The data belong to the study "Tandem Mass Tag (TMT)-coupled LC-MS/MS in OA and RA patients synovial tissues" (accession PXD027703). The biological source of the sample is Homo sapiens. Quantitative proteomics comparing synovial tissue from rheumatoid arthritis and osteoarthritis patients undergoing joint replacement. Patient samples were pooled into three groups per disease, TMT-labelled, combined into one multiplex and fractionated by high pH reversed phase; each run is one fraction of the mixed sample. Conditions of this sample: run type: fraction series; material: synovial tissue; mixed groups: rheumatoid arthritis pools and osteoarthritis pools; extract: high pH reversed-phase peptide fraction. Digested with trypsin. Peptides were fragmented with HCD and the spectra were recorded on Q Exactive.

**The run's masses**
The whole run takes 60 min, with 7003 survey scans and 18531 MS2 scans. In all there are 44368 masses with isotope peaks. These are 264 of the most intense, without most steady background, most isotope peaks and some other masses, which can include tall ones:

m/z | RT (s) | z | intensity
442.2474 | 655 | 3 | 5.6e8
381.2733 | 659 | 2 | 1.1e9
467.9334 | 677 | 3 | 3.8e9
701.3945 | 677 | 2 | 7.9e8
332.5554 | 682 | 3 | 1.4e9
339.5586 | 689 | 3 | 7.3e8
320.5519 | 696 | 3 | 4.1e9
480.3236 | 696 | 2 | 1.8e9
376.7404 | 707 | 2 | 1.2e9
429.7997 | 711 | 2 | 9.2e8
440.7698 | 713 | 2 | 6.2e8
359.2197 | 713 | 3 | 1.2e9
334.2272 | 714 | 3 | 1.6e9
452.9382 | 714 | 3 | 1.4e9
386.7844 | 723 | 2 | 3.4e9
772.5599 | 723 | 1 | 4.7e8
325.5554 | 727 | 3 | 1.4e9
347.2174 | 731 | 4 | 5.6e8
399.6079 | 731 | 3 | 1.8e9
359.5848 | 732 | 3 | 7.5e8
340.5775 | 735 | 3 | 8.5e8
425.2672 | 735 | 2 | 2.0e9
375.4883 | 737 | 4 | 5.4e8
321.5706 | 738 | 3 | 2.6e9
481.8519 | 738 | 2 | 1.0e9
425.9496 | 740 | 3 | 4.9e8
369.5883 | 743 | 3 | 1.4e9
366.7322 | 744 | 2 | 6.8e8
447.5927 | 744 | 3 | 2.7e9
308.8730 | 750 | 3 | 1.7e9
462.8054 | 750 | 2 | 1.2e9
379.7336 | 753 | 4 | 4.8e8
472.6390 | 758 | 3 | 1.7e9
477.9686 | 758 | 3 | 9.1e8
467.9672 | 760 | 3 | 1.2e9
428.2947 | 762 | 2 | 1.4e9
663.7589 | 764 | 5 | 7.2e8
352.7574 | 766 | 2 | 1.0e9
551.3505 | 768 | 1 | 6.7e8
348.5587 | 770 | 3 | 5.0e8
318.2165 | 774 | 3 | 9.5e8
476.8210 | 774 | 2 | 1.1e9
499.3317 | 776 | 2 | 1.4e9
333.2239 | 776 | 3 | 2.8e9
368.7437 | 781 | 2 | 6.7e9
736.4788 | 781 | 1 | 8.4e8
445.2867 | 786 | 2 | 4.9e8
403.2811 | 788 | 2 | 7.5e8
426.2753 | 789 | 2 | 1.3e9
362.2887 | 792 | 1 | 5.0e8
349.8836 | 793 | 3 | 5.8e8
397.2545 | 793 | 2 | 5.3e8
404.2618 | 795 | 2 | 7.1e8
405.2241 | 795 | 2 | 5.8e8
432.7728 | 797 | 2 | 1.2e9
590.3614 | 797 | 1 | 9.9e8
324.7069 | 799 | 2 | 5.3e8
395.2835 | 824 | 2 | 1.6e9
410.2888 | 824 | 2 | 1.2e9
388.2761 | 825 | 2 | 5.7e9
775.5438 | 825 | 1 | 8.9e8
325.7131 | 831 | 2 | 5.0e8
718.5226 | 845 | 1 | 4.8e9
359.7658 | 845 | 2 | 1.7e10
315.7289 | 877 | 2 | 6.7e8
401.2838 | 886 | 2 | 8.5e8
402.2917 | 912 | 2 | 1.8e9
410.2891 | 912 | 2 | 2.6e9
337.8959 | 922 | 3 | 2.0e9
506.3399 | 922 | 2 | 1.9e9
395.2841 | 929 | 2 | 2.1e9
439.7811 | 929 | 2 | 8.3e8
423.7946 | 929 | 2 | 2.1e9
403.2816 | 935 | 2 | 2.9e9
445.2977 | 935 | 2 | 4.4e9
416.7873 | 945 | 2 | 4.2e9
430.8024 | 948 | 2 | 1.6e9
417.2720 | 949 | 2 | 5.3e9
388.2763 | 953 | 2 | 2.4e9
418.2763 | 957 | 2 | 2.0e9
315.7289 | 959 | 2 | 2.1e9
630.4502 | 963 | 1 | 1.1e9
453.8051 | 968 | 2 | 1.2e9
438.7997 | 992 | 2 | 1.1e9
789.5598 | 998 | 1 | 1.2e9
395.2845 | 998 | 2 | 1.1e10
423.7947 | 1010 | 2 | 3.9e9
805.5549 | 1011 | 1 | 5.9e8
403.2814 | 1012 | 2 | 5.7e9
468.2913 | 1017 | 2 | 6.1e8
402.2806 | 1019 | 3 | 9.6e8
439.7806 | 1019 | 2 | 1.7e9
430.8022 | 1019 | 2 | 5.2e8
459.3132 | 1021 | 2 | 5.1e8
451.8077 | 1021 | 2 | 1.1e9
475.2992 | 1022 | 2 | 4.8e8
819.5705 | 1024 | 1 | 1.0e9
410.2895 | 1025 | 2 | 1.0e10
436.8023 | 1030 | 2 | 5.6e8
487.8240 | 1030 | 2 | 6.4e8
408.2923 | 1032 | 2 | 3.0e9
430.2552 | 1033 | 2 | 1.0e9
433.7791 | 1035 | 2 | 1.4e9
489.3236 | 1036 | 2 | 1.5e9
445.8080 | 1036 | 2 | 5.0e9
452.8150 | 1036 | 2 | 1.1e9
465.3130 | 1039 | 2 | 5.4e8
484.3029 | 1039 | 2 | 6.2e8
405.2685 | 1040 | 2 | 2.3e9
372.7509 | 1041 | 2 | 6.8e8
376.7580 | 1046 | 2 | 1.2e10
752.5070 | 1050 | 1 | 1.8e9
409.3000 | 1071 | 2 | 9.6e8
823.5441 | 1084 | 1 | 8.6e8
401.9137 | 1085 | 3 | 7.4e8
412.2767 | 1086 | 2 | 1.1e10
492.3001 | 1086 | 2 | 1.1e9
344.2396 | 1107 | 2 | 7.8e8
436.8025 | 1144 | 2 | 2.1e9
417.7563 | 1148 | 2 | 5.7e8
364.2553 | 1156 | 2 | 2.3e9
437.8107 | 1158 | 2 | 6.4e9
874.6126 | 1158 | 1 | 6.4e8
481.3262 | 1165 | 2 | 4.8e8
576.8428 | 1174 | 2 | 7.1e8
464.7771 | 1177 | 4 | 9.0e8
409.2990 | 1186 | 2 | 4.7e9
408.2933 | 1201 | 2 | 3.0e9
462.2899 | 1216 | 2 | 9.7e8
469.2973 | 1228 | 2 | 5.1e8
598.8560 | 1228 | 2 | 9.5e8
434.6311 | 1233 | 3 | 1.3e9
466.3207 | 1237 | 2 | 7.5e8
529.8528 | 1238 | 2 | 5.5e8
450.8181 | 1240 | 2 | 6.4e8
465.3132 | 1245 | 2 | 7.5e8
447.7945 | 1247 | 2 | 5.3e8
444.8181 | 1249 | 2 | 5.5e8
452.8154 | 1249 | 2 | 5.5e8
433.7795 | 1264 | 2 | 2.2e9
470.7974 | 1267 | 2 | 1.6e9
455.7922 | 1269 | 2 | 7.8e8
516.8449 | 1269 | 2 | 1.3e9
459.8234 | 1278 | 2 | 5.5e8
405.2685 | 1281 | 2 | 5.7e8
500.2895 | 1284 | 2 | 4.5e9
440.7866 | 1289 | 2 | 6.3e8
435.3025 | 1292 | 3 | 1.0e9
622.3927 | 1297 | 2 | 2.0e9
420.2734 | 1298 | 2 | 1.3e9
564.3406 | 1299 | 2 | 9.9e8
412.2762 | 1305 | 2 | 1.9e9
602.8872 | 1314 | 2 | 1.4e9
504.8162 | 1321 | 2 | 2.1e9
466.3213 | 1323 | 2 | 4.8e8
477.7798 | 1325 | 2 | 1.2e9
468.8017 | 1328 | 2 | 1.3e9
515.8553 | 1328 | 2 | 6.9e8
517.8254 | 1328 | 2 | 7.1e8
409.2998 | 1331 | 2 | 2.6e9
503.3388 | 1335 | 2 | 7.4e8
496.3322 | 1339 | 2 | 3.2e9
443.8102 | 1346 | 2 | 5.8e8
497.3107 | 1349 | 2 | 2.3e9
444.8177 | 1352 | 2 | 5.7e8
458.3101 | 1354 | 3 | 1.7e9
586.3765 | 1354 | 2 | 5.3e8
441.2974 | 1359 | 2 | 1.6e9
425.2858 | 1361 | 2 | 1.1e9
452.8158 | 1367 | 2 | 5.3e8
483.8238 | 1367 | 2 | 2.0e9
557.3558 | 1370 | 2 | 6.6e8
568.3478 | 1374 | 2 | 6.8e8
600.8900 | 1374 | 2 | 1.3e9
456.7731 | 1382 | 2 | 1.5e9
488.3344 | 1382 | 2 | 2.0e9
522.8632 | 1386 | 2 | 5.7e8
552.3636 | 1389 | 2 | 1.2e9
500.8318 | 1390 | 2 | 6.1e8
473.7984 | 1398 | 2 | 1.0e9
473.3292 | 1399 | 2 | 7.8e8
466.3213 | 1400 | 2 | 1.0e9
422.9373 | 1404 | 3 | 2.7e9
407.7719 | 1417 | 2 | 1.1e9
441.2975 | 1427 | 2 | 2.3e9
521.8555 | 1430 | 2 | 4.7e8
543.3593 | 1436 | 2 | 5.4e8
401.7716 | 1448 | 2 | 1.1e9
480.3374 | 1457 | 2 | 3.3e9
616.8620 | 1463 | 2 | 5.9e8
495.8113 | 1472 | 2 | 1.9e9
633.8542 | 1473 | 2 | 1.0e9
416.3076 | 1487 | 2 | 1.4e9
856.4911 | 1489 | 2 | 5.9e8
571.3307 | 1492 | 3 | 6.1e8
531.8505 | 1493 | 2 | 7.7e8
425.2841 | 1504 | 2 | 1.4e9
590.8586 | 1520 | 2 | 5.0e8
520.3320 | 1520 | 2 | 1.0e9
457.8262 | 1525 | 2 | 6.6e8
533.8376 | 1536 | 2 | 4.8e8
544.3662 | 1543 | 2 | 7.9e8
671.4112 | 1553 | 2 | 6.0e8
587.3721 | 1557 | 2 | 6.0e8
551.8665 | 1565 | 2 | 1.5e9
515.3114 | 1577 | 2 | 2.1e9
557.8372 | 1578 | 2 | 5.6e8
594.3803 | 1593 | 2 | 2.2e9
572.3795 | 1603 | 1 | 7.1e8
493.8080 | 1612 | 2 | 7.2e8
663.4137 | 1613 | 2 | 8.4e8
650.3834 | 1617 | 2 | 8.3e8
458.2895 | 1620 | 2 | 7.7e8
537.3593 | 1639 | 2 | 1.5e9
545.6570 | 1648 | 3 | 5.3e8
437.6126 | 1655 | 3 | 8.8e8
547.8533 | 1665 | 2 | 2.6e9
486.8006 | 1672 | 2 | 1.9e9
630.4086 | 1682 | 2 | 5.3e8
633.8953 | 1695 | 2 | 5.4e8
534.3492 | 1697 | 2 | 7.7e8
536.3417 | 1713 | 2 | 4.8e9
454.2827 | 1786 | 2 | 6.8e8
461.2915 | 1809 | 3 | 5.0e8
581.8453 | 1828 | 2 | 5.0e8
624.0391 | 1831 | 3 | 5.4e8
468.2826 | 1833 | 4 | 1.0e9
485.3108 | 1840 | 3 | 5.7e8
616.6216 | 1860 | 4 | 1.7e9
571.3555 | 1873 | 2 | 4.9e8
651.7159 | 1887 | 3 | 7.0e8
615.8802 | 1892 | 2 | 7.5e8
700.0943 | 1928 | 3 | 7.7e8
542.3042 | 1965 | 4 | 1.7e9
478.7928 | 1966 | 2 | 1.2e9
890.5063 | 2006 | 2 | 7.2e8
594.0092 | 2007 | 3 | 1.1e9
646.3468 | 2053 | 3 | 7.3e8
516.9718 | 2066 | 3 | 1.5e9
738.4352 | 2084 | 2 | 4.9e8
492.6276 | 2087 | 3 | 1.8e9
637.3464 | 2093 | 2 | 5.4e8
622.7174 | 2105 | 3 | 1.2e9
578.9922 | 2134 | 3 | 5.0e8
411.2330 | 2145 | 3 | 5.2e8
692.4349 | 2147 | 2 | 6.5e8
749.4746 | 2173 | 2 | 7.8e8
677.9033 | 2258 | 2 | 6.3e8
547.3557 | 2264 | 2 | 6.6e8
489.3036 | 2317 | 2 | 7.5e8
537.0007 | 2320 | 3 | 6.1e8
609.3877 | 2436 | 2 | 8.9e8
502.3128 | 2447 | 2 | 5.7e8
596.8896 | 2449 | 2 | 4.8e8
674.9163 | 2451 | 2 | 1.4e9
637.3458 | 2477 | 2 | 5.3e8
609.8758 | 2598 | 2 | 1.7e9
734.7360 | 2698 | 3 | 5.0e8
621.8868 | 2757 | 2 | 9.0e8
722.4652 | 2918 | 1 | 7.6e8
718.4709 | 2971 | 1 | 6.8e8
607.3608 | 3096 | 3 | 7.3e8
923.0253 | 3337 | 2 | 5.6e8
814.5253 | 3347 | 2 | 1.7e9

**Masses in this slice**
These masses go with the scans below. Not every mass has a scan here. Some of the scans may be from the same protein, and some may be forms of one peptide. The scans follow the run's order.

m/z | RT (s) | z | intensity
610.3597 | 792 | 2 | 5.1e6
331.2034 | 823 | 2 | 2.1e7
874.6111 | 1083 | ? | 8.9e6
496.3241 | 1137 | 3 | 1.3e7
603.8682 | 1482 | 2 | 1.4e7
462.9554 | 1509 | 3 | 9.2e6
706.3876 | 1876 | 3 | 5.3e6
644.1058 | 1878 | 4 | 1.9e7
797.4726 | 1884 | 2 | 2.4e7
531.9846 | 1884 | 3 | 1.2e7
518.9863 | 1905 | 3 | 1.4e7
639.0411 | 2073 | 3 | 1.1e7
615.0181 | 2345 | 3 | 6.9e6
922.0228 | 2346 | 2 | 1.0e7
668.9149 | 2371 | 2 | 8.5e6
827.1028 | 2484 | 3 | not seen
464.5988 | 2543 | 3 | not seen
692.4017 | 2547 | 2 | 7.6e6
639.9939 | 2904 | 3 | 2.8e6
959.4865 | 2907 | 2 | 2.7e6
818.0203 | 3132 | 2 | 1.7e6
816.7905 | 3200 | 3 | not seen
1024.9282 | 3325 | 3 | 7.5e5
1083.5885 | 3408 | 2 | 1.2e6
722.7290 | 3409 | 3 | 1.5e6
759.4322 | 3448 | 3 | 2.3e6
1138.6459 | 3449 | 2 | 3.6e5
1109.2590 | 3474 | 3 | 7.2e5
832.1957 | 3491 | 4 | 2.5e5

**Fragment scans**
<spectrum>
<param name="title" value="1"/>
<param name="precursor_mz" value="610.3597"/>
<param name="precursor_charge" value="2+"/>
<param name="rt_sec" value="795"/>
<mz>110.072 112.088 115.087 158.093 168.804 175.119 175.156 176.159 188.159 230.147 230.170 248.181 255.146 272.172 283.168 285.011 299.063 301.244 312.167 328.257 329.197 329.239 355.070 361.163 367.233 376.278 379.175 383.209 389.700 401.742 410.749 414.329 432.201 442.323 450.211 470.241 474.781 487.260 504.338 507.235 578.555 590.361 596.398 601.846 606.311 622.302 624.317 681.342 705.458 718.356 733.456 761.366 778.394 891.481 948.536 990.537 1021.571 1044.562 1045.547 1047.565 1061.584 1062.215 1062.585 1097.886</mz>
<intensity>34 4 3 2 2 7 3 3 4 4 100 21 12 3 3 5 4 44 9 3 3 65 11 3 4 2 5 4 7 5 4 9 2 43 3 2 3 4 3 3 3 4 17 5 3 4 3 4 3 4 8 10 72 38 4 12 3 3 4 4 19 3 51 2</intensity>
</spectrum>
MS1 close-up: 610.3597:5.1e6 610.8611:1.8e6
Peak assignments: 230.170 -> tag ion; 778.394 -> y8+; 329.239 -> b1+; 301.244 -> a1+; 442.323 -> b2+; 891.481 -> y9+; 110.072 -> imm. H; 596.398 -> b4+; 255.146 -> y2-NH3+; 761.366 -> y8-NH3+; 312.167 -> y3-NH3+; 414.329 -> a2+; 733.456 -> b5+; 389.700 -> y8++; 175.119 -> y1+; 401.742 -> b6-H2O++; 379.175 -> internal-PGHS; 601.846 -> precursor-NH3++; 681.342 -> y7+; 367.233 -> b5++; 383.209 -> y4-NH3+; 410.749 -> b6++; 948.536 -> b8+; 487.260 -> y5+; 112.088 -> imm. R-NH3; 329.197 -> y3+; 624.317 -> y6+; 606.311 -> y6-H2O+; 450.211 -> internal-PGHSA; 272.172 -> y2+; 507.235 -> internal-PGHSAG; 705.458 -> a5+; 474.781 -> b8++; 470.241 -> y5-NH3+; 158.093 -> y1-NH3+
Rank 1: [+229.1629]-VLPGHSAGPR
Chance of being right: 99%
Protein: Endoglin (ENG, P17813)

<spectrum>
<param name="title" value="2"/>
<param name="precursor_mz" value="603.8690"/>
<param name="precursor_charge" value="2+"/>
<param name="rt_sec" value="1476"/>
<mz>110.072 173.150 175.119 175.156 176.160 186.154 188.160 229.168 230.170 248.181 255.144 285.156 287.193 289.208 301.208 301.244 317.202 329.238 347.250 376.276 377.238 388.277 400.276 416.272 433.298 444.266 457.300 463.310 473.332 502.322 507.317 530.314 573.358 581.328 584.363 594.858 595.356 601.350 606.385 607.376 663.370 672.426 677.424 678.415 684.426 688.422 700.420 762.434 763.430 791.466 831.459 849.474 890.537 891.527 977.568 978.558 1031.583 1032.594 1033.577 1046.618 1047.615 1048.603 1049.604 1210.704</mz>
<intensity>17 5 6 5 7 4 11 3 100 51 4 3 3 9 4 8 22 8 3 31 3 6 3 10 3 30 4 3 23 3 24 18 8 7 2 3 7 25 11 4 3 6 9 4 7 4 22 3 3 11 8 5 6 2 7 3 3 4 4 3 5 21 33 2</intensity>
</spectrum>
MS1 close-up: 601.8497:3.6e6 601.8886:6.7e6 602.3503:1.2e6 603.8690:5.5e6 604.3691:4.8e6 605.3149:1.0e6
Peak assignments: 230.170 -> tag ion; 376.276 -> y1+; 601.350 -> b4+; 507.317 -> y2+; 700.420 -> b5+; 317.202 -> b1+; 530.314 -> b3+; 791.466 -> y5+; 606.385 -> y3+; 416.272 -> b2+; 677.424 -> y4+; 289.208 -> a1+; 573.358 -> a4+; 831.459 -> b6+; 595.356 -> precursor-NH3++; 388.277 -> a2+; 672.426 -> a5+; 890.537 -> y6+; 594.858 -> precursor-H2O++; 502.322 -> a3+; 285.156 -> internal-VNA
Rank 1: [+229.1629]-SVNAVMK[+229.1629]
Chance of being right: 99%
Protein: T-complex protein 1 subunit delta (CCT4, P50991)

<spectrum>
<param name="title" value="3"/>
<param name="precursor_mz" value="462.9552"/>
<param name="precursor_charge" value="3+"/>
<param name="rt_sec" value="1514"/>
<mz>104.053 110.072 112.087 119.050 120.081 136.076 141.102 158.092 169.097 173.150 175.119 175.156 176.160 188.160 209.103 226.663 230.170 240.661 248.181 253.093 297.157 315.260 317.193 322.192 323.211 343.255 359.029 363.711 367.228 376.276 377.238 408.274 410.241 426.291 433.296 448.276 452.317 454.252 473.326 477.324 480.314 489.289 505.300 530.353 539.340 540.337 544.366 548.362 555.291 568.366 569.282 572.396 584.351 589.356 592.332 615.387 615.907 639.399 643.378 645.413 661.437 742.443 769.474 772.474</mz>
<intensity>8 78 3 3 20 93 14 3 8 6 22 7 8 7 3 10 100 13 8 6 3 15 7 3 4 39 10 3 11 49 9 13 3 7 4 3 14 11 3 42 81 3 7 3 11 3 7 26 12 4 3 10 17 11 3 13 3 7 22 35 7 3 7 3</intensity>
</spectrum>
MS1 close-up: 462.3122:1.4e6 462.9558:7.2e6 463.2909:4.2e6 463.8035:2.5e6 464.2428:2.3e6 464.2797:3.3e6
Peak assignments: 230.170 -> tag ion; 136.076 -> imm. Y; 480.314 -> b2+; 110.072 -> imm. H; 376.276 -> y1+; 477.324 -> y2+; 343.255 -> b1+; 645.413 -> y4+; 548.362 -> y3+; 643.378 -> b3+; 315.260 -> a1+; 141.102 -> internal-PA-CO; 452.317 -> a2+; 615.387 -> a3+; 240.661 -> b2++; 169.097 -> internal-PA; 323.211 -> y4++; 322.192 -> b3++; 530.353 -> y3-H2O+; 742.443 -> b4+
Rank 1: [+229.1629]-LHYVPATK[+229.1629]
Chance of being right: 99%
Protein: L-amino-acid oxidase (IL4I1, Q96RQ9)

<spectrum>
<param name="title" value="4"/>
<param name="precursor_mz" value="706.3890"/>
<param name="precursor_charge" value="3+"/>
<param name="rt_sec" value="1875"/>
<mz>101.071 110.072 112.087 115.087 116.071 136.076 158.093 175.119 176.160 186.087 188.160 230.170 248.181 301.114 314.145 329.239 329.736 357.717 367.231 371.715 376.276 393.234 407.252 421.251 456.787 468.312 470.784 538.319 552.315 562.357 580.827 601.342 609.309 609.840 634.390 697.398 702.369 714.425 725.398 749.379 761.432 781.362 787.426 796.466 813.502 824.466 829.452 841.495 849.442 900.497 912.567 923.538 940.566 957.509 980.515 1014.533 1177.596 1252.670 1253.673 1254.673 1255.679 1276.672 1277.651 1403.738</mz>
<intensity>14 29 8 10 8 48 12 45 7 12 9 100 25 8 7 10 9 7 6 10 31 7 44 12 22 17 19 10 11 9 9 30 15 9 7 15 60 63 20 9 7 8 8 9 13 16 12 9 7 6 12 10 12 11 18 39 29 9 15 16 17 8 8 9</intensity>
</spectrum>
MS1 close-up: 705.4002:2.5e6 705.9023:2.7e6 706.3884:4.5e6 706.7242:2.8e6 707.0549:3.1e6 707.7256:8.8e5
Peak assignments: 230.170 -> tag ion; 714.425 -> y6+; 702.369 -> b11++; 136.076 -> imm. Y; 175.119 -> y1+; 1014.533 -> y10+; 601.342 -> y5+; 1177.596 -> y11+; 725.398 -> b4-NH3+; 470.784 -> b6++; 468.312 -> b2-NH3+; 824.466 -> b5-NH3+; 697.398 -> y6-NH3+; 101.071 -> imm. Q; 813.502 -> a5+; 421.251 -> b5++; 829.452 -> y7+; 912.567 -> a6+; 158.093 -> y1-NH3+; 940.566 -> b6+; 186.087 -> internal-GQ; 957.509 -> y9+; 552.315 -> b7++; 329.239 -> b1+; 371.715 -> b4++; 923.538 -> b6-NH3+; 580.827 -> b8++; 841.495 -> b5+; 1403.738 -> b11+; 1276.672 -> y12+; 787.426 -> b13++; 301.114 -> internal-GGAD; 112.087 -> imm. R-NH3; 357.717 -> y6++; 314.145 -> internal-GQQ; 900.497 -> y8+
Rank 1: [+229.1629]-VRPC[+57.0215]VVYGGADIGQQIR
Chance of being right: 99%
Protein: ATP-dependent RNA helicase DDX3X (DDX3X, O00571) (or a close relative)

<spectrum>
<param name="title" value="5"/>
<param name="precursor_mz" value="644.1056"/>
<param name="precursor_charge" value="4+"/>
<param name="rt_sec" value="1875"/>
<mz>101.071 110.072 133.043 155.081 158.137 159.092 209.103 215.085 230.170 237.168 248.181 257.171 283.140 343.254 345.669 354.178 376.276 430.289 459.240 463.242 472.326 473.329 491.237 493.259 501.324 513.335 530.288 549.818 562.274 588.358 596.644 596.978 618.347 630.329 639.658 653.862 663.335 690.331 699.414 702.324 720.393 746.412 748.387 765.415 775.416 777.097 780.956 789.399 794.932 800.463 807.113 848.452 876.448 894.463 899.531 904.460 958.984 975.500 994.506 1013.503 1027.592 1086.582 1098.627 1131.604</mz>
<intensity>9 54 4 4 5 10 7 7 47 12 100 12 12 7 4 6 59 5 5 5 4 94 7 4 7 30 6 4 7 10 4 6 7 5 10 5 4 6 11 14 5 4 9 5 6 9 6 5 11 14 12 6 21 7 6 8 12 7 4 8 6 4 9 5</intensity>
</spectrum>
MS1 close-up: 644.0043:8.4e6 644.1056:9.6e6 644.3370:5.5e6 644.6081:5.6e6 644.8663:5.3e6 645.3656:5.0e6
Peak assignments: none made
Rank 1: unknown

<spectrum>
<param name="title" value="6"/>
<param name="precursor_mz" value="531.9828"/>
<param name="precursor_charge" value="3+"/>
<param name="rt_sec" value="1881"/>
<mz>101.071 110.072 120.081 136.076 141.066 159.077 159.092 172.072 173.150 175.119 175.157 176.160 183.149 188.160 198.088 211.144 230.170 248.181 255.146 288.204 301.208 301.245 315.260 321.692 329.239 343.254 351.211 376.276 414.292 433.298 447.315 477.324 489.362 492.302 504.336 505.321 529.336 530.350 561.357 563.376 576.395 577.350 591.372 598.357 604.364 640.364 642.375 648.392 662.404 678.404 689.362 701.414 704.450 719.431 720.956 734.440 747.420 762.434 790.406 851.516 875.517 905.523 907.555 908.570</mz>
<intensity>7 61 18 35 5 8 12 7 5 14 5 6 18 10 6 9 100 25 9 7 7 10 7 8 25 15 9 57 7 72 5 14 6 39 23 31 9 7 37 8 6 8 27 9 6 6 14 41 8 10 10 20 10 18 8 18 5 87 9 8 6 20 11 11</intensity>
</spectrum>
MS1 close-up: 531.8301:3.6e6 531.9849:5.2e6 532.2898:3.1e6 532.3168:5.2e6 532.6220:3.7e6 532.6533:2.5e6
Peak assignments: 230.170 -> tag ion; 762.434 -> b5+; 433.298 -> y2+; 376.276 -> y1+; 648.392 -> b4+; 492.302 -> b2+; 561.357 -> y4+; 136.076 -> imm. Y; 591.372 -> b3+; 329.239 -> b1+; 504.336 -> y3+; 701.414 -> y6-H2O+; 719.431 -> y6+; 734.440 -> a5+; 301.245 -> a1+; 351.211 -> y6-H2O++; 662.404 -> y5+; 159.077 -> internal-GT; 563.376 -> a3+; 172.072 -> internal-GN; 875.517 -> b6+; 141.066 -> internal-GT-H2O
Rank 1: [+229.1629]-VYVGNLGTGAGK[+229.1629]
Chance of being right: 99%
Protein: Serine/arginine-rich splicing factor 7 (SRSF7, Q16629)

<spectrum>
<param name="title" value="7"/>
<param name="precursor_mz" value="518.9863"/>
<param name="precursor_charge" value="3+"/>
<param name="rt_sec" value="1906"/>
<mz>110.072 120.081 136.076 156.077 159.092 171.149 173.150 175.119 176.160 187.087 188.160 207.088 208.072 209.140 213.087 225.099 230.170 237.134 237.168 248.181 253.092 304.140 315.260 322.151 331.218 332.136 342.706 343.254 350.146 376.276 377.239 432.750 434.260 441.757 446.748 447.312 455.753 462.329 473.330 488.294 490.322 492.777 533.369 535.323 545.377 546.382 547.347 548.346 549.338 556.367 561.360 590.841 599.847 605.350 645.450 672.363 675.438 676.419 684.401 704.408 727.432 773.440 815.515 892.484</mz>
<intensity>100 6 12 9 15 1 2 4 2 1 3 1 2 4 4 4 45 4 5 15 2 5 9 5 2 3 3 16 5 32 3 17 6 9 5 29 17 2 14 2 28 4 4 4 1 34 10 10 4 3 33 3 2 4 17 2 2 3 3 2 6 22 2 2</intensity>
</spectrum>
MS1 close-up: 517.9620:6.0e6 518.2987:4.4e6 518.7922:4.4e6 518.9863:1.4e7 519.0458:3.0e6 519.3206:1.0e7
Peak assignments: 110.072 -> imm. H; 230.170 -> tag ion; 546.382 -> y3+; 561.360 -> b3+; 376.276 -> y1+; 447.312 -> y2+; 490.322 -> b2+; 773.440 -> b5+; 645.450 -> y4+; 455.753 -> b6++; 343.254 -> b1+; 315.260 -> a1+; 120.081 -> imm. F; 350.146 -> internal-PN[+0.9840]H; 446.748 -> b6-H2O++; 533.369 -> a3+; 213.087 -> internal-PN[+0.9840]; 237.134 -> internal-HV; 209.140 -> internal-HV-CO; 225.099 -> internal-N[+0.9840]H-CO; 462.329 -> a2+; 892.484 -> b6-H2O+; 253.092 -> internal-N[+0.9840]H
Rank 1: [+229.1629]-IFAPN[+0.9840]HVVAK[+229.1629]
Chance of being right: 98%
Protein: Large ribosomal subunit protein eL20 (RPL18A, Q02543)

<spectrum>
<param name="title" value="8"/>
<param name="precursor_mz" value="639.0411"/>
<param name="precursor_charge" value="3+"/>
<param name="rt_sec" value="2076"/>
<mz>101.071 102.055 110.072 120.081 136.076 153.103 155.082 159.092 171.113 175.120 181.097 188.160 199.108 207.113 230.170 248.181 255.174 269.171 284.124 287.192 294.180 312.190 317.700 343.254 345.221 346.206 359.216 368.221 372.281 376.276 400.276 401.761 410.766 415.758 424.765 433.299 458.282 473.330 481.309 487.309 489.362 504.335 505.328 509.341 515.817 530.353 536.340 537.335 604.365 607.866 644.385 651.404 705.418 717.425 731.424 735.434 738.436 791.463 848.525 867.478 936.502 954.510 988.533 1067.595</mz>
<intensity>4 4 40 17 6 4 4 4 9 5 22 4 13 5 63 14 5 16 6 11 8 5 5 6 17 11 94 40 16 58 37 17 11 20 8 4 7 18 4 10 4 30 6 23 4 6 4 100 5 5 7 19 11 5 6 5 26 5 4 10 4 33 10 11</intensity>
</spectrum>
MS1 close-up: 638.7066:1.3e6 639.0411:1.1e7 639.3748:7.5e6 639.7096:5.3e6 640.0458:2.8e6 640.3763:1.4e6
Peak assignments: 537.335 -> b3+; 359.216 -> b5-H2O++; 230.170 -> tag ion; 376.276 -> y1+; 368.221 -> b5++; 110.072 -> imm. H; 400.276 -> b2+; 954.510 -> y6+; 504.335 -> y2+; 738.436 -> y4+; 509.341 -> a3+; 181.097 -> internal-PT-H2O; 415.758 -> b6-H2O++; 651.404 -> y3+; 120.081 -> imm. F; 372.281 -> a2+; 269.171 -> b3++; 199.108 -> internal-PT; 1067.595 -> y7+; 287.192 -> b1+; 867.478 -> y5+; 487.309 -> y2-NH3+; 171.113 -> internal-PT-CO; 424.765 -> b6++; 294.180 -> internal-PTI-H2O; 317.700 -> b4++; 717.425 -> b5-H2O+; 312.190 -> internal-PTI; 735.434 -> b5+; 102.055 -> imm. E; 848.525 -> b6+; 481.309 -> b7++; 936.502 -> y6-H2O+; 515.817 -> b8-H2O++; 101.071 -> imm. Q
Rank 1: [+229.1629]-GIHPTIISESFQK[+229.1629]
Chance of being right: 99%
Protein: T-complex protein 1 subunit delta (CCT4, P50991)

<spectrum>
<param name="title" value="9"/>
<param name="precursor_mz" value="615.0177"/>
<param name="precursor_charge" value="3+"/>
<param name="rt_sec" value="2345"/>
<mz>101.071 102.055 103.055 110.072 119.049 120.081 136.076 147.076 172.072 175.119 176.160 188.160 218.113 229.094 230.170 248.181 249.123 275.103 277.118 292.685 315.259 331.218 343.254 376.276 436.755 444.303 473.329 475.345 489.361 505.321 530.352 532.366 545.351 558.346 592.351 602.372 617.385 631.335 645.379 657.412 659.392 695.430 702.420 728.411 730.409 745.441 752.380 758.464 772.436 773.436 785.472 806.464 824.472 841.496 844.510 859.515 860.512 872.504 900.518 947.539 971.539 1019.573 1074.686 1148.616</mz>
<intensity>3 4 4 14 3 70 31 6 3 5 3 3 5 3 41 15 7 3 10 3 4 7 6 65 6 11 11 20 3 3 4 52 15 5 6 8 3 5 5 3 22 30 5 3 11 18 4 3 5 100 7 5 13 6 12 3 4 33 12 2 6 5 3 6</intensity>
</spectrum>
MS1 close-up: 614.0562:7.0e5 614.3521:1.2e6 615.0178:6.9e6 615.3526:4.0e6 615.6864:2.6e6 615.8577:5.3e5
Peak assignments: 773.436 -> b6+; 120.081 -> imm. F; 376.276 -> y1+; 532.366 -> y3+; 230.170 -> tag ion; 872.504 -> b7+; 136.076 -> imm. Y; 695.430 -> y4+; 659.392 -> b5+; 475.345 -> y2+; 745.441 -> a6+; 545.351 -> b3+; 824.472 -> y5+; 844.510 -> a7+; 444.303 -> b2+; 277.118 -> internal-FE; 602.372 -> b4+; 331.218 -> b1+; 249.123 -> internal-FE-CO; 1148.616 -> b9+; 971.539 -> y6+; 806.464 -> y5-H2O+; 1019.573 -> b8+; 102.055 -> imm. E; 229.094 -> internal-GGN; 172.072 -> internal-GN
Rank 1: [+229.1629]-TLTGGNVFEYGVK[+229.1629]
Chance of being right: 99%
Protein: Complement factor H (CFH, P08603)

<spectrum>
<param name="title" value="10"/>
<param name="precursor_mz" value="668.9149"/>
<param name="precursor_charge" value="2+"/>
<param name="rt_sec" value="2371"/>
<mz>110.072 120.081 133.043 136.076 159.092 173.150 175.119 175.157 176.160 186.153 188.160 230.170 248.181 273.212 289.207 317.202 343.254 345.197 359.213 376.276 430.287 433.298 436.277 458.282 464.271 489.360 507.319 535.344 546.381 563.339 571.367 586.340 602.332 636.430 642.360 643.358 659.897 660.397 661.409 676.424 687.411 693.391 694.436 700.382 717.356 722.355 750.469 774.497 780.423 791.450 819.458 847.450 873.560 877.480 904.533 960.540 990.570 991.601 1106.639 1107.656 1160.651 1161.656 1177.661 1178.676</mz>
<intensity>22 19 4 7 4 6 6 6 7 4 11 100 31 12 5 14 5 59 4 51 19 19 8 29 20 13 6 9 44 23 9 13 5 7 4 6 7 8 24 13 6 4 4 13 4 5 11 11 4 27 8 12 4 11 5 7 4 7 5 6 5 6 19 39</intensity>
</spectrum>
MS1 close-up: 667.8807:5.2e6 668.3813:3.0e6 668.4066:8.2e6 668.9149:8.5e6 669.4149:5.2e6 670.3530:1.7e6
Peak assignments: 230.170 -> tag ion; 376.276 -> y1+; 546.381 -> y3+; 791.450 -> b5+; 661.409 -> y4+; 563.339 -> b3+; 464.271 -> b2+; 433.298 -> y2+; 120.081 -> imm. F; 317.202 -> b1+; 676.424 -> b4+; 774.497 -> y5+; 535.344 -> a3+; 660.397 -> precursor-NH3++; 436.277 -> a2+; 904.533 -> b6+; 289.207 -> a1+; 873.560 -> y6+
Rank 1: [+229.1629]-SFVLN[+0.9840]LGK[+229.1629]
Chance of being right: 99%
Protein: Galectin-1 (LGALS1, P09382)

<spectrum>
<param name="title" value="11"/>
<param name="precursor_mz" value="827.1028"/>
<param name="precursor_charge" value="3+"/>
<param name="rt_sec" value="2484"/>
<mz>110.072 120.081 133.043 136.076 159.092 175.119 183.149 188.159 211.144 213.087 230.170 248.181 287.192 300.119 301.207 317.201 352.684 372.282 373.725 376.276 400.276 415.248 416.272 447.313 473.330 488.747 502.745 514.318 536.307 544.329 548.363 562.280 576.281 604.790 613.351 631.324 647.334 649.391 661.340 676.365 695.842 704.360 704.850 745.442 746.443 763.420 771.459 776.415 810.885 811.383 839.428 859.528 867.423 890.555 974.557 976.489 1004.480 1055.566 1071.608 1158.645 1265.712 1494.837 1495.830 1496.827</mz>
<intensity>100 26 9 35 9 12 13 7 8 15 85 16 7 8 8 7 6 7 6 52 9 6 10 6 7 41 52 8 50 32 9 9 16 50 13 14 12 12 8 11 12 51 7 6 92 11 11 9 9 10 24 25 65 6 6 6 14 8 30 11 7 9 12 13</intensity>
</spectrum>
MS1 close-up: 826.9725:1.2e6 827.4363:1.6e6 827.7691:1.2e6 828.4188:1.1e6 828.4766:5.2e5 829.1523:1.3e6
Peak assignments: 110.072 -> imm. H; 746.443 -> y4+; 230.170 -> tag ion; 867.423 -> b5+; 376.276 -> y1+; 502.745 -> b6++; 704.360 -> b4+; 604.790 -> b8++; 536.307 -> y2+; 136.076 -> imm. Y; 544.329 -> b3+; 1071.608 -> y7+; 120.081 -> imm. F; 859.528 -> y5+; 839.428 -> a5+; 576.281 -> b7++; 213.087 -> internal-PD; 1004.480 -> b6+; 183.149 -> internal-LP-CO; 649.391 -> y3+; 695.842 -> b10-H2O++; 676.365 -> a4+; 1158.645 -> y8+; 416.272 -> b2+; 811.383 -> b12++ 13C; 810.885 -> b12++; 133.043 -> imm. C(cam); 211.144 -> internal-LP; 300.119 -> internal-SPD; 704.850 -> b10++; 317.201 -> b1+; 373.725 -> y4++; 974.557 -> y6+; 976.489 -> a6+
Rank 1: [+229.1629]-SVQC[+57.0215]YHFGLSPDLPIC[+57.0215]K[+229.1629]
Chance of being right: 99%
Protein: Complement factor H (CFH, P08603)

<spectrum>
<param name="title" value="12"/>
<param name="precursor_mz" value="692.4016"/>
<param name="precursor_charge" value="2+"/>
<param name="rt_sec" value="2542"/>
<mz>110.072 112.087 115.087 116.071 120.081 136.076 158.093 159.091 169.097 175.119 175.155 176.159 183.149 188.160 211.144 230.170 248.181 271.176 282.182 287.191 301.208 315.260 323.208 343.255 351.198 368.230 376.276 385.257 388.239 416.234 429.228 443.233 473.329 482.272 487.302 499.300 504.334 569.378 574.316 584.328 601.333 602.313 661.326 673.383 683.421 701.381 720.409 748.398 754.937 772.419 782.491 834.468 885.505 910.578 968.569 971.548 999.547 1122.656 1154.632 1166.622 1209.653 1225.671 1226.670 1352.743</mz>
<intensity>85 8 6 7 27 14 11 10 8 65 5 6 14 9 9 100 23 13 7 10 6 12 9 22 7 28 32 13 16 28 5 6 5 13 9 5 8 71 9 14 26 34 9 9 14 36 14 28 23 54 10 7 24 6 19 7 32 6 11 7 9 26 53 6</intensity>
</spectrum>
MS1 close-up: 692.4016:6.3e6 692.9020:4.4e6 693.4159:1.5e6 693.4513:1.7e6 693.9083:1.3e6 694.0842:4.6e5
Peak assignments: 230.170 -> tag ion; 175.119 -> y1+; 772.419 -> b5+; 701.381 -> b4+; 602.313 -> b3+; 999.547 -> b7+; 368.230 -> y3-NH3+; 416.234 -> b2+; 885.505 -> b6+; 968.569 -> y8+; 388.239 -> a2+; 683.421 -> y6+; 271.176 -> y2-NH3+; 385.257 -> y3+; 482.272 -> y4-NH3+; 158.093 -> y1-NH3+; 159.091 -> imm. W; 782.491 -> y7+; 287.191 -> b1+; 673.383 -> a4+; 574.316 -> a3+; 112.087 -> imm. R-NH3; 971.548 -> a7+; 499.300 -> y4+
Rank 1: [+229.1629]-GEWVALNPLR
Chance of being right: 99%
Protein: Complement factor H (CFH, P08603)

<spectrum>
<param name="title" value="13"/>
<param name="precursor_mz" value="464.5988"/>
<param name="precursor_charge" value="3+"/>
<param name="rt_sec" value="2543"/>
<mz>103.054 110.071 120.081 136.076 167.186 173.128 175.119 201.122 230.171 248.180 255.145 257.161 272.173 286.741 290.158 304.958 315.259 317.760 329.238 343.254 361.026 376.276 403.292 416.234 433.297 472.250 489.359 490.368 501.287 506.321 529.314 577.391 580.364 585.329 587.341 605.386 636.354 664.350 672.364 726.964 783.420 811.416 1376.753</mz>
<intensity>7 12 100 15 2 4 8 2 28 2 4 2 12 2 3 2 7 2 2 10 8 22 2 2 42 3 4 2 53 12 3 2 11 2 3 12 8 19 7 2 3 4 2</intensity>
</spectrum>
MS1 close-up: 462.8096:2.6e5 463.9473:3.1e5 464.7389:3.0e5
Peak assignments: 120.081 -> imm. F; 501.287 -> b3+; 433.297 -> y2+; 230.171 -> tag ion; 376.276 -> y1+; 664.350 -> b4+; 136.076 -> imm. Y; 580.364 -> y3+; 636.354 -> a4+; 811.416 -> b5+; 783.420 -> a5+; 329.238 -> b1+
Rank 1: [+229.1629]-VGDYFFGK[+229.1629] isolated at M+1
Chance of being right: 99%
Protein: Endoplasmic reticulum aminopeptidase 1 (ERAP1, Q9NZ08)

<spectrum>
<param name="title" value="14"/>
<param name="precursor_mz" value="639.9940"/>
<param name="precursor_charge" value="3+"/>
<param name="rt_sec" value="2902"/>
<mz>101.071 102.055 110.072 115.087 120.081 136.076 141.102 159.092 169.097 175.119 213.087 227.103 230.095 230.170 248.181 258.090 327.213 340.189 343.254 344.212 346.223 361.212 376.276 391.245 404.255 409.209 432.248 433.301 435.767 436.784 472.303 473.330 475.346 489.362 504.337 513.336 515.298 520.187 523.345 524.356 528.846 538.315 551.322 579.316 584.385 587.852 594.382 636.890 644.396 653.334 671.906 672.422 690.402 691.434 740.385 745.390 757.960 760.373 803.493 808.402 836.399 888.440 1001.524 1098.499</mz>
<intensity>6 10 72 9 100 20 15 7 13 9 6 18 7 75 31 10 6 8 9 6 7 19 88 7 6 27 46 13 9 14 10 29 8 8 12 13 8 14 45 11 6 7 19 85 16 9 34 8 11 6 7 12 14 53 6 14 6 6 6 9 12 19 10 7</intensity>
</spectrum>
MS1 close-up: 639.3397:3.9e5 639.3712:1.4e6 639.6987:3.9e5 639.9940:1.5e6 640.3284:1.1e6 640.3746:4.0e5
Peak assignments: 120.081 -> imm. F; 376.276 -> y1+; 579.316 -> b3+; 230.170 -> tag ion; 691.434 -> y4+; 432.248 -> b2+; 523.345 -> y2+; 594.382 -> y3+; 551.322 -> a3+; 361.212 -> b1+; 227.103 -> internal-EP; 141.102 -> internal-PA-CO; 520.187 -> internal-PC[+57.0215]FD; 169.097 -> internal-PA; 836.399 -> b5+; 102.055 -> imm. E; 258.090 -> internal-PC[+57.0215]; 808.402 -> a5+; 1098.499 -> b7+; 346.223 -> y4++; 230.095 -> internal-PC[+57.0215]-CO; 404.255 -> a2+
Rank 1: [+229.1629]-MAFPC[+57.0215]FDEPAFK[+229.1629]
Chance of being right: 99%
Protein: Endoplasmic reticulum aminopeptidase 1 (ERAP1, Q9NZ08)

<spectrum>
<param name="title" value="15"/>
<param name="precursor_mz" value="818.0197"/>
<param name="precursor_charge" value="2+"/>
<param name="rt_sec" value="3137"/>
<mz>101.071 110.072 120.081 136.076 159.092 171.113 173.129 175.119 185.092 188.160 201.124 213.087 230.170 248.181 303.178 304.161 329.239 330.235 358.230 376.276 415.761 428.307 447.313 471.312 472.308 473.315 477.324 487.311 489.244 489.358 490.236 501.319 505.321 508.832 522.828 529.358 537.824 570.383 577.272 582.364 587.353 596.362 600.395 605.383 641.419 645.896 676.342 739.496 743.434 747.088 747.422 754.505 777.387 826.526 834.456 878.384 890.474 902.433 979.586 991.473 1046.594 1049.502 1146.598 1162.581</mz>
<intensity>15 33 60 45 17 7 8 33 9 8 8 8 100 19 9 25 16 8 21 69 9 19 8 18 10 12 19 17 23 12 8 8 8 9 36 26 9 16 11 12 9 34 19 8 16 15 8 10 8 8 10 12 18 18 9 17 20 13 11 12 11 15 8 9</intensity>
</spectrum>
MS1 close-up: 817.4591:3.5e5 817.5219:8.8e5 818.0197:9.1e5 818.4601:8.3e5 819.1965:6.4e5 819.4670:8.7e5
Peak assignments: 230.170 -> tag ion; 376.276 -> y1+; 136.076 -> imm. Y; 358.230 -> b1+; 471.312 -> b2+; 641.419 -> b4+; 570.383 -> b3+; 101.071 -> imm. Q; 582.364 -> y8++; 754.505 -> b5+; 489.358 -> y2+; 1046.594 -> b7+; 330.235 -> a1+
Rank 1: [+229.1629]-QLVAIYEVLK[+229.1629] isolated at M+1
Chance of being right: 99%
Protein: DnaJ homolog subfamily C member 1 (DNAJC1, Q96KC8)

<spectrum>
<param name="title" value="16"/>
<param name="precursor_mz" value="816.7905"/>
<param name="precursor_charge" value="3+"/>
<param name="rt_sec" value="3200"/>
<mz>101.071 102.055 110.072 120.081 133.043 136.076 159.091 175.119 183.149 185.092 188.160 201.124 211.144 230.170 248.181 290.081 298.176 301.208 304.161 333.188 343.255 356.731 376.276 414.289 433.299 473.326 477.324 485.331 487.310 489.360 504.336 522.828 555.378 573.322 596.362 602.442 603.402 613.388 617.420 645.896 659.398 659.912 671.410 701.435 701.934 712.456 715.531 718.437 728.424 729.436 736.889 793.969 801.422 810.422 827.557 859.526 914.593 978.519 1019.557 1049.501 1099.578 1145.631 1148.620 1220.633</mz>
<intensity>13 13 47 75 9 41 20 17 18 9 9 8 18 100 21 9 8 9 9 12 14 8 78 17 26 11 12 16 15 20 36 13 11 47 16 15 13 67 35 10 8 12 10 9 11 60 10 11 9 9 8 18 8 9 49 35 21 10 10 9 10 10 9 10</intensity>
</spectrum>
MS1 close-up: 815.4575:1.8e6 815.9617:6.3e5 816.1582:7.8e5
Peak assignments: 230.170 -> tag ion; 376.276 -> y1+; 120.081 -> imm. F; 613.388 -> b4+; 712.456 -> b5+; 827.557 -> y5+; 504.336 -> y2+; 617.420 -> y3+; 859.526 -> b6+; 914.593 -> y6+; 211.144 -> internal-PL; 183.149 -> internal-PL-CO; 414.289 -> b2+; 596.362 -> b4-NH3+; 485.331 -> b3+; 487.310 -> y2-NH3+; 102.055 -> imm. E; 101.071 -> imm. Q; 1019.557 -> b7+; 301.208 -> b1+; 185.092 -> internal-SP; 290.081 -> internal-C[+57.0215]E; 133.043 -> imm. C(cam); 298.176 -> internal-LSP; 201.124 -> internal-LS
Rank 1: [+229.1629]-ALAQVFC[+57.0215]EESGLSPLLQK[+229.1629]
Chance of being right: 99%
Protein: Sec1 family domain-containing protein 2 (SCFD2, Q8WU76)

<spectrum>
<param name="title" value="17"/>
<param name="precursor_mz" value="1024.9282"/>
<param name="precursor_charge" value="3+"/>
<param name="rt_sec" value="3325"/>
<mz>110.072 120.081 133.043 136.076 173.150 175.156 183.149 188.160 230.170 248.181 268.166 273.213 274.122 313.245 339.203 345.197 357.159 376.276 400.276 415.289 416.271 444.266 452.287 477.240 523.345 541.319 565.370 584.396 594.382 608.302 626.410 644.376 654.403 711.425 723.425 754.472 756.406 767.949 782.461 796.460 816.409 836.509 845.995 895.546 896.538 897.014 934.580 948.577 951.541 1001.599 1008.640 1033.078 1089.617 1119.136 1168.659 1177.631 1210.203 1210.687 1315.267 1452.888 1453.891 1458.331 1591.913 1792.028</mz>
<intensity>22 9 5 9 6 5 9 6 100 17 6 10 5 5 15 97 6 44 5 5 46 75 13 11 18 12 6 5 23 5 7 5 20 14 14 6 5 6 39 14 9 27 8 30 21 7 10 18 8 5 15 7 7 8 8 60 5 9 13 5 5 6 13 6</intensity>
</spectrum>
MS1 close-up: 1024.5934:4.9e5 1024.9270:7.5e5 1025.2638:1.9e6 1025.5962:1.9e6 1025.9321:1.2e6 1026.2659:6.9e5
Peak assignments: 230.170 -> tag ion; 345.197 -> b1+; 444.266 -> b2+; 1177.631 -> y8+; 416.271 -> a2+; 376.276 -> y1+; 782.461 -> b6+; 895.546 -> b7+; 836.509 -> y5+; 594.382 -> y3+; 654.403 -> b4+; 948.577 -> b14++; 523.345 -> y2+; 339.203 -> internal-PIGA; 711.425 -> b5+; 796.460 -> y10++; 723.425 -> y4+; 1591.913 -> y10+; 1315.267 -> y20++; 452.287 -> internal-PIGAI; 541.319 -> b3+; 120.081 -> imm. F; 1168.659 -> b9+; 845.995 -> y11++; 951.541 -> y6+; 1119.136 -> b17++; 626.410 -> a4+; 1089.617 -> y15++; 1033.078 -> y14++; 268.166 -> internal-PIG; 754.472 -> a6+; 565.370 -> internal-PIGAII; 767.949 -> y9++; 1792.028 -> y12+; 415.289 -> internal-GK[+229.1629]; 133.043 -> imm. C(cam); 274.122 -> internal-IC[+57.0215]
Rank 1: [+229.1629]-DVPIGAIIC[+57.0215]ITVGK[+229.1629]PEDIEAFK[+229.1629]
Chance of being right: 99%
Protein: Dihydrolipoyllysine-residue acetyltransferase component of pyruvate dehydrogenase complex, mitochondrial (DLAT, P10515)

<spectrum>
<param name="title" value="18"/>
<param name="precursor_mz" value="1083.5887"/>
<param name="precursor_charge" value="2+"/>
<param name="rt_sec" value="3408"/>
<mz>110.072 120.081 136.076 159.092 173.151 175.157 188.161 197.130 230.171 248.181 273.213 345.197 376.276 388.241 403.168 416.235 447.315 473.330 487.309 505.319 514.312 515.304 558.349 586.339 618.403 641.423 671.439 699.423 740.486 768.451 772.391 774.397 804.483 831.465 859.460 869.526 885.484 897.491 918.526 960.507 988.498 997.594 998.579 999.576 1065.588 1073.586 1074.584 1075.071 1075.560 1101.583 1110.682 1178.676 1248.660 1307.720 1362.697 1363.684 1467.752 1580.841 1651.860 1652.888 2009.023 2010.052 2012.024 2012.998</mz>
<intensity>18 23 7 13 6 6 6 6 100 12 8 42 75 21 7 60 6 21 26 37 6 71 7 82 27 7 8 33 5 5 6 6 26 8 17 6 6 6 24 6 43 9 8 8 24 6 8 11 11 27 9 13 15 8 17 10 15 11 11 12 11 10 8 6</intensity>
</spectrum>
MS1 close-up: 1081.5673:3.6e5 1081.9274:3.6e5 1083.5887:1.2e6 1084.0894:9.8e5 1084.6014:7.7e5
Peak assignments: 230.171 -> tag ion; 586.339 -> b4+; 376.276 -> y1+; 515.304 -> b3+; 416.235 -> b2+; 988.498 -> b7+; 345.197 -> b1+; 505.319 -> y2+; 699.423 -> b5+; 618.403 -> y3+; 1101.583 -> b8+; 487.309 -> a3+; 804.483 -> y4+; 918.526 -> y5+; 1065.588 -> y6+; 120.081 -> imm. F; 388.241 -> a2+; 1362.697 -> b10+; 859.460 -> b6+; 1467.752 -> y9+; 1248.660 -> b9+; 159.092 -> imm. W; 1178.676 -> y7+; 1651.860 -> y11+; 1075.071 -> precursor-NH3++; 1580.841 -> y10+; 1074.584 -> precursor-H2O++; 1307.720 -> y8+; 831.465 -> a6+; 403.168 -> internal-LC[+57.0215]E; 558.349 -> a4+; 1073.586 -> a8+; 960.507 -> a7+
Rank 1: [+229.1629]-DAVALC[+57.0215]ELFNWLEK[+229.1629]
Chance of being right: 99%
Protein: Xaa-Pro aminopeptidase 1 (XPNPEP1, Q9NQW7)

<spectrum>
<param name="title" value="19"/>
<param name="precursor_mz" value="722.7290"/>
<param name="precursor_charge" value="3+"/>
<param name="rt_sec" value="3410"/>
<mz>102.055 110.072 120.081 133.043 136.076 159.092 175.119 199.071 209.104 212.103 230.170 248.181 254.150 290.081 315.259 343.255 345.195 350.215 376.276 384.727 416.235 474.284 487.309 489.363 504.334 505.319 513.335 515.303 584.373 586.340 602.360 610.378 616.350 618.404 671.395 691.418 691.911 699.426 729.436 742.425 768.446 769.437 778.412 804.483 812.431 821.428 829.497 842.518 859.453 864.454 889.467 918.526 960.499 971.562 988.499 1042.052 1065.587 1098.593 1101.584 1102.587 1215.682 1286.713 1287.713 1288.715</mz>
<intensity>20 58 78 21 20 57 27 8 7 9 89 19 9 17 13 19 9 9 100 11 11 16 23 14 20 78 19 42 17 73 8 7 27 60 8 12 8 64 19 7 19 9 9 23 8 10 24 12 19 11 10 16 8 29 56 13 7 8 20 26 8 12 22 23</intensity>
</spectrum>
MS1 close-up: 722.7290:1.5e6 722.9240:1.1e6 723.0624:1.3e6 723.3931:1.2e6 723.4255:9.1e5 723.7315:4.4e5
Same neutral mass as scan 18, at another charge and at about the same time. Recurring here: that scan's b7+, b8+, y1+, y2+, y3+, y4+, y5+ and y6+.
Peak assignments: 376.276 -> y1+; 230.170 -> tag ion; 505.319 -> y2+; 120.081 -> imm. F; 586.340 -> b4+; 699.426 -> b5+; 618.404 -> y3+; 159.092 -> imm. W; 988.499 -> b7+; 515.303 -> b3+; 804.483 -> y4+; 487.309 -> a3+; 133.043 -> imm. C(cam); 1101.584 -> b8+; 102.055 -> imm. E; 859.453 -> b6+; 290.081 -> internal-C[+57.0215]E; 918.526 -> y5+; 416.235 -> b2+; 345.195 -> b1+; 960.499 -> a7+; 1065.587 -> y6+
Rank 1: [+229.1629]-DAVALC[+57.0215]ELFNWLEK[+229.1629]
Chance of being right: 99%
Protein: Xaa-Pro aminopeptidase 1 (XPNPEP1, Q9NQW7)
Apparently also in the isolation window: [+229.1629]-LASDLLEWIR, 2+, precursor 722.92. Ions: 175.119 -> y1+; 474.284 -> y3+; 616.350 -> b4+; 729.436 -> b5+; 829.497 -> y6+; 842.518 -> b6+; 971.562 -> b7+; 1102.587 -> y9+

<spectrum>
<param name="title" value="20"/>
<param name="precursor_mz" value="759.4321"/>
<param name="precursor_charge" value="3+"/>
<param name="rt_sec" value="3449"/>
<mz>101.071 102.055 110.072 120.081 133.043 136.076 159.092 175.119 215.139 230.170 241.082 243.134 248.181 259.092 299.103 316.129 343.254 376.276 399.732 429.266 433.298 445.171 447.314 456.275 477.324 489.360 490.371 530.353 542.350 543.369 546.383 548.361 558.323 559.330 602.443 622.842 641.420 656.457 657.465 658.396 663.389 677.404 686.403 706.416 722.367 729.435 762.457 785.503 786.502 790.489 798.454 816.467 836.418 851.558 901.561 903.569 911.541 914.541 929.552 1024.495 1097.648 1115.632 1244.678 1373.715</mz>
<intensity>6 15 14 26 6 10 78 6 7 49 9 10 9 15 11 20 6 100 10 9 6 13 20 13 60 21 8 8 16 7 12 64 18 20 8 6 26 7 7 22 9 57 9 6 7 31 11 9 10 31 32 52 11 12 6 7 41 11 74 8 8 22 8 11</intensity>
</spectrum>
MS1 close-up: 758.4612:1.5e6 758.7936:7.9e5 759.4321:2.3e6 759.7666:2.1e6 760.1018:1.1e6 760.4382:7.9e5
Peak assignments: 376.276 -> y1+; 159.092 -> imm. W; 929.552 -> b7+; 548.361 -> y3+; 477.324 -> y2+; 677.404 -> y4+; 816.467 -> b6+; 230.170 -> tag ion; 911.541 -> b7-H2O+; 798.454 -> b6-H2O+; 729.435 -> b5+; 790.489 -> y5+; 1115.632 -> b8+; 658.396 -> b4+; 316.129 -> internal-WE; 559.330 -> b3+; 259.092 -> internal-EE; 102.055 -> imm. E; 445.171 -> internal-WEE; 1373.715 -> b10+; 243.134 -> internal-EL; 241.082 -> internal-EE-H2O; 1244.678 -> b9+; 530.353 -> y3-H2O+; 215.139 -> internal-EL-CO; 903.569 -> y6+; 343.254 -> b1+; 901.561 -> a7+
Rank 1: [+229.1629]-LSEVASLWEELLEATK[+229.1629]
Chance of being right: 99%
Protein: Spectrin alpha chain, erythrocytic 1 (SPTA1, P02549)

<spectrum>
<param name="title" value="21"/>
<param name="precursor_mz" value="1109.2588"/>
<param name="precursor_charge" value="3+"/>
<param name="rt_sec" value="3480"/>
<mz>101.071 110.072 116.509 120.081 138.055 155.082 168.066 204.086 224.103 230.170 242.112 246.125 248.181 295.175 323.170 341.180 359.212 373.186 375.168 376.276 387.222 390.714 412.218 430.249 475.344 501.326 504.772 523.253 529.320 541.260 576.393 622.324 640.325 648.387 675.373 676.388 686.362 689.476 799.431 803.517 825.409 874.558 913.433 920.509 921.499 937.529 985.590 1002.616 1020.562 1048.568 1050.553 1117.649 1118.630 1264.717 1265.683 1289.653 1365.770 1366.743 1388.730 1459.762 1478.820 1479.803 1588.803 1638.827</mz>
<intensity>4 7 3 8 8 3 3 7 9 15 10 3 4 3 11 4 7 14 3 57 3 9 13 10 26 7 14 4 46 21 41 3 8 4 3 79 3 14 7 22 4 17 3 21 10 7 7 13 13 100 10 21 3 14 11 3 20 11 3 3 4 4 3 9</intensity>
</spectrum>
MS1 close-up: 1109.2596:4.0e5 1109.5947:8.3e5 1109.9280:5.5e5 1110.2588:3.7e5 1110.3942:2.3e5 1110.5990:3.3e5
Peak assignments: 1048.568 -> b7+; 676.388 -> b4+; 376.276 -> y1+; 529.320 -> b3+; 576.393 -> y3+; 475.344 -> y2+; 803.517 -> y5+; 920.509 -> b6+; 541.260 -> internal-PGSVAE; 1117.649 -> y8+; 1365.770 -> y10+; 874.558 -> y6+; 230.170 -> tag ion; 1264.717 -> y9+; 689.476 -> y4+; 373.186 -> internal-PFQ; 1002.616 -> y7+; 412.218 -> internal-PGSVA; 430.249 -> b2+; 242.112 -> internal-PGS; 224.103 -> internal-PGS-H2O; 120.081 -> imm. F; 359.212 -> b1+; 985.590 -> y7-NH3+; 501.326 -> a3+; 341.180 -> internal-PGSV; 101.071 -> imm. Q; 1588.803 -> b13+; 155.082 -> internal-PG; 1388.730 -> b11+; 375.168 -> internal-C[+57.0215]IT; 1459.762 -> b12+
Rank 1: [+229.1629]-EAVFPFQPGSVAEVC[+57.0215]ITFDQANLTVK[+229.1629]
Chance of being right: 99%
Protein: Galectin-1 (LGALS1, P09382)

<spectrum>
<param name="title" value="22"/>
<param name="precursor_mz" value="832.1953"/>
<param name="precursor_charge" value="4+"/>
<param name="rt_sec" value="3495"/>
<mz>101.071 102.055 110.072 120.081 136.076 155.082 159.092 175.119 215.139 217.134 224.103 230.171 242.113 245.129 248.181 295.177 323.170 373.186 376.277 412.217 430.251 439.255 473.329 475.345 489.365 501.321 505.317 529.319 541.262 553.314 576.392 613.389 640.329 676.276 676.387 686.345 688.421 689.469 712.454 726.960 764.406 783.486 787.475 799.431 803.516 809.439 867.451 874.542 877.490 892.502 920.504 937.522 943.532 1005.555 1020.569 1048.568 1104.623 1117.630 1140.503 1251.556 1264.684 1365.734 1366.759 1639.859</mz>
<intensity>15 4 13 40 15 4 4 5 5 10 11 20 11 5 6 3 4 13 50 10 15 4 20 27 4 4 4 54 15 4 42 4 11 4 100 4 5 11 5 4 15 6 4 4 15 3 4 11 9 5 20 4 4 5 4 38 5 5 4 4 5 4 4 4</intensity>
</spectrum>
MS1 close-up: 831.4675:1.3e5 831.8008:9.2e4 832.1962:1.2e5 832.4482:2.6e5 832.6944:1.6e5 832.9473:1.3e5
The same neutral mass as scan 21, at another charge and at about the same time. Recurring here: that scan's b7+, y1+, y2+, y3+, y4+, y5+, y6+ and y8+.
Peak assignments: 676.387 -> b4+; 529.319 -> b3+; 376.277 -> y1+; 576.392 -> y3+; 120.081 -> imm. F; 1048.568 -> b7+; 475.345 -> y2+; 230.171 -> tag ion; 920.504 -> b6+; 803.516 -> y5+; 430.251 -> b2+; 541.262 -> internal-PGSVAE; 101.071 -> imm. Q; 373.186 -> internal-PFQ; 242.113 -> internal-PGS; 224.103 -> internal-PGS-H2O; 874.542 -> y6+; 689.469 -> y4+; 217.134 -> internal-FP-CO; 412.217 -> internal-PGSVA; 245.129 -> internal-FP; 1117.630 -> y8+; 215.139 -> internal-IT; 1365.734 -> y10+; 102.055 -> imm. E; 1020.569 -> a7+; 155.082 -> internal-PG; 501.321 -> a3+
Rank 1: [+229.1629]-EAVFPFQPGSVAEVC[+57.0215]ITFDQANLTVK[+229.1629]
Chance of being right: 99%
Protein: Galectin-1 (LGALS1, P09382)

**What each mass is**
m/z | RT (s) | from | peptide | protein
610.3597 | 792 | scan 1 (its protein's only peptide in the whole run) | [+229.1629]-VLPGHSAGPR | ENG (rests on one peptide)
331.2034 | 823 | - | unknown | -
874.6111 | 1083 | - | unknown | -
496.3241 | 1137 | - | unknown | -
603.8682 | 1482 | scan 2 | [+229.1629]-SVNAVMK[+229.1629] | CCT4
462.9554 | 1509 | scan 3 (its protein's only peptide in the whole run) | [+229.1629]-LHYVPATK[+229.1629] | IL4I1 (rests on one peptide)
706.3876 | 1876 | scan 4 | [+229.1629]-VRPC[+57.0215]VVYGGADIGQQIR | DDX3X (or a close relative)
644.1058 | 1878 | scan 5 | unknown | -
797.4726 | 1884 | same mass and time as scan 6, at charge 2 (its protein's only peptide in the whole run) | [+229.1629]-VYVGNLGTGAGK[+229.1629] | SRSF7 (rests on one peptide)
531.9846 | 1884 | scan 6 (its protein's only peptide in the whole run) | [+229.1629]-VYVGNLGTGAGK[+229.1629] | SRSF7 (rests on one peptide)
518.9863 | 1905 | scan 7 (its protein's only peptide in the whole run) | [+229.1629]-IFAPN[+0.9840]HVVAK[+229.1629] | RPL18A (rests on one peptide)
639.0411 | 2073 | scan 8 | [+229.1629]-GIHPTIISESFQK[+229.1629] | CCT4
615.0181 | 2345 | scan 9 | [+229.1629]-TLTGGNVFEYGVK[+229.1629] | CFH
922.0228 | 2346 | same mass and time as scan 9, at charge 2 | [+229.1629]-TLTGGNVFEYGVK[+229.1629] | CFH
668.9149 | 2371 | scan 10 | [+229.1629]-SFVLN[+0.9840]LGK[+229.1629] | LGALS1
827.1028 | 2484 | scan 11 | [+229.1629]-SVQC[+57.0215]YHFGLSPDLPIC[+57.0215]K[+229.1629] | CFH
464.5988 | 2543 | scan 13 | [+229.1629]-VGDYFFGK[+229.1629] isolated at M+1 | ERAP1
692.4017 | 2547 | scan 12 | [+229.1629]-GEWVALNPLR | CFH
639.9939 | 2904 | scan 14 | [+229.1629]-MAFPC[+57.0215]FDEPAFK[+229.1629] | ERAP1
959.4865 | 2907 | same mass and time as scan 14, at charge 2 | [+229.1629]-MAFPC[+57.0215]FDEPAFK[+229.1629] | ERAP1
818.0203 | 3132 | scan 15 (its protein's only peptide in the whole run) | [+229.1629]-QLVAIYEVLK[+229.1629] isolated at M+1 | DNAJC1 (rests on one peptide)
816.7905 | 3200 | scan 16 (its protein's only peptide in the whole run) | [+229.1629]-ALAQVFC[+57.0215]EESGLSPLLQK[+229.1629] | SCFD2 (rests on one peptide)
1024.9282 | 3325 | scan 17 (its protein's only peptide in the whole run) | [+229.1629]-DVPIGAIIC[+57.0215]ITVGK[+229.1629]PEDIEAFK[+229.1629] | DLAT (rests on one peptide)
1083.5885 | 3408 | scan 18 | [+229.1629]-DAVALC[+57.0215]ELFNWLEK[+229.1629] | XPNPEP1
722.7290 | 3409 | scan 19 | [+229.1629]-DAVALC[+57.0215]ELFNWLEK[+229.1629] | XPNPEP1
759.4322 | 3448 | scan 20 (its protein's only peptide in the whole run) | [+229.1629]-LSEVASLWEELLEATK[+229.1629] | SPTA1 (rests on one peptide)
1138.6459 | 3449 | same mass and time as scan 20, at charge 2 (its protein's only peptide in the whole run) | [+229.1629]-LSEVASLWEELLEATK[+229.1629] | SPTA1 (rests on one peptide)
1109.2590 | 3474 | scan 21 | [+229.1629]-EAVFPFQPGSVAEVC[+57.0215]ITFDQANLTVK[+229.1629] | LGALS1
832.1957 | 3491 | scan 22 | [+229.1629]-EAVFPFQPGSVAEVC[+57.0215]ITFDQANLTVK[+229.1629] | LGALS1

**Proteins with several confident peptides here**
- Scans 2 and 8: 2 peptides of T-complex protein 1 subunit delta (CCT4, P50991). These scans cover residues 127-139 and 187-193 of its 539 residues.
- Scans 9, 11 and 12: 3 peptides of Complement factor H (CFH, P08603). These scans cover residues 69-78, 97-109 and 608-624 of its 1231 residues.
- Scans 10, 21 and 22: 2 peptides of Galectin-1 (LGALS1, P09382). These scans cover residues 30-37 and 75-100 of its 135 residues.
- Scans 13 and 14: 2 peptides of Endoplasmic reticulum aminopeptidase 1 (ERAP1, Q9NZ08). These scans cover residues 189-200 and 396-403 of its 941 residues.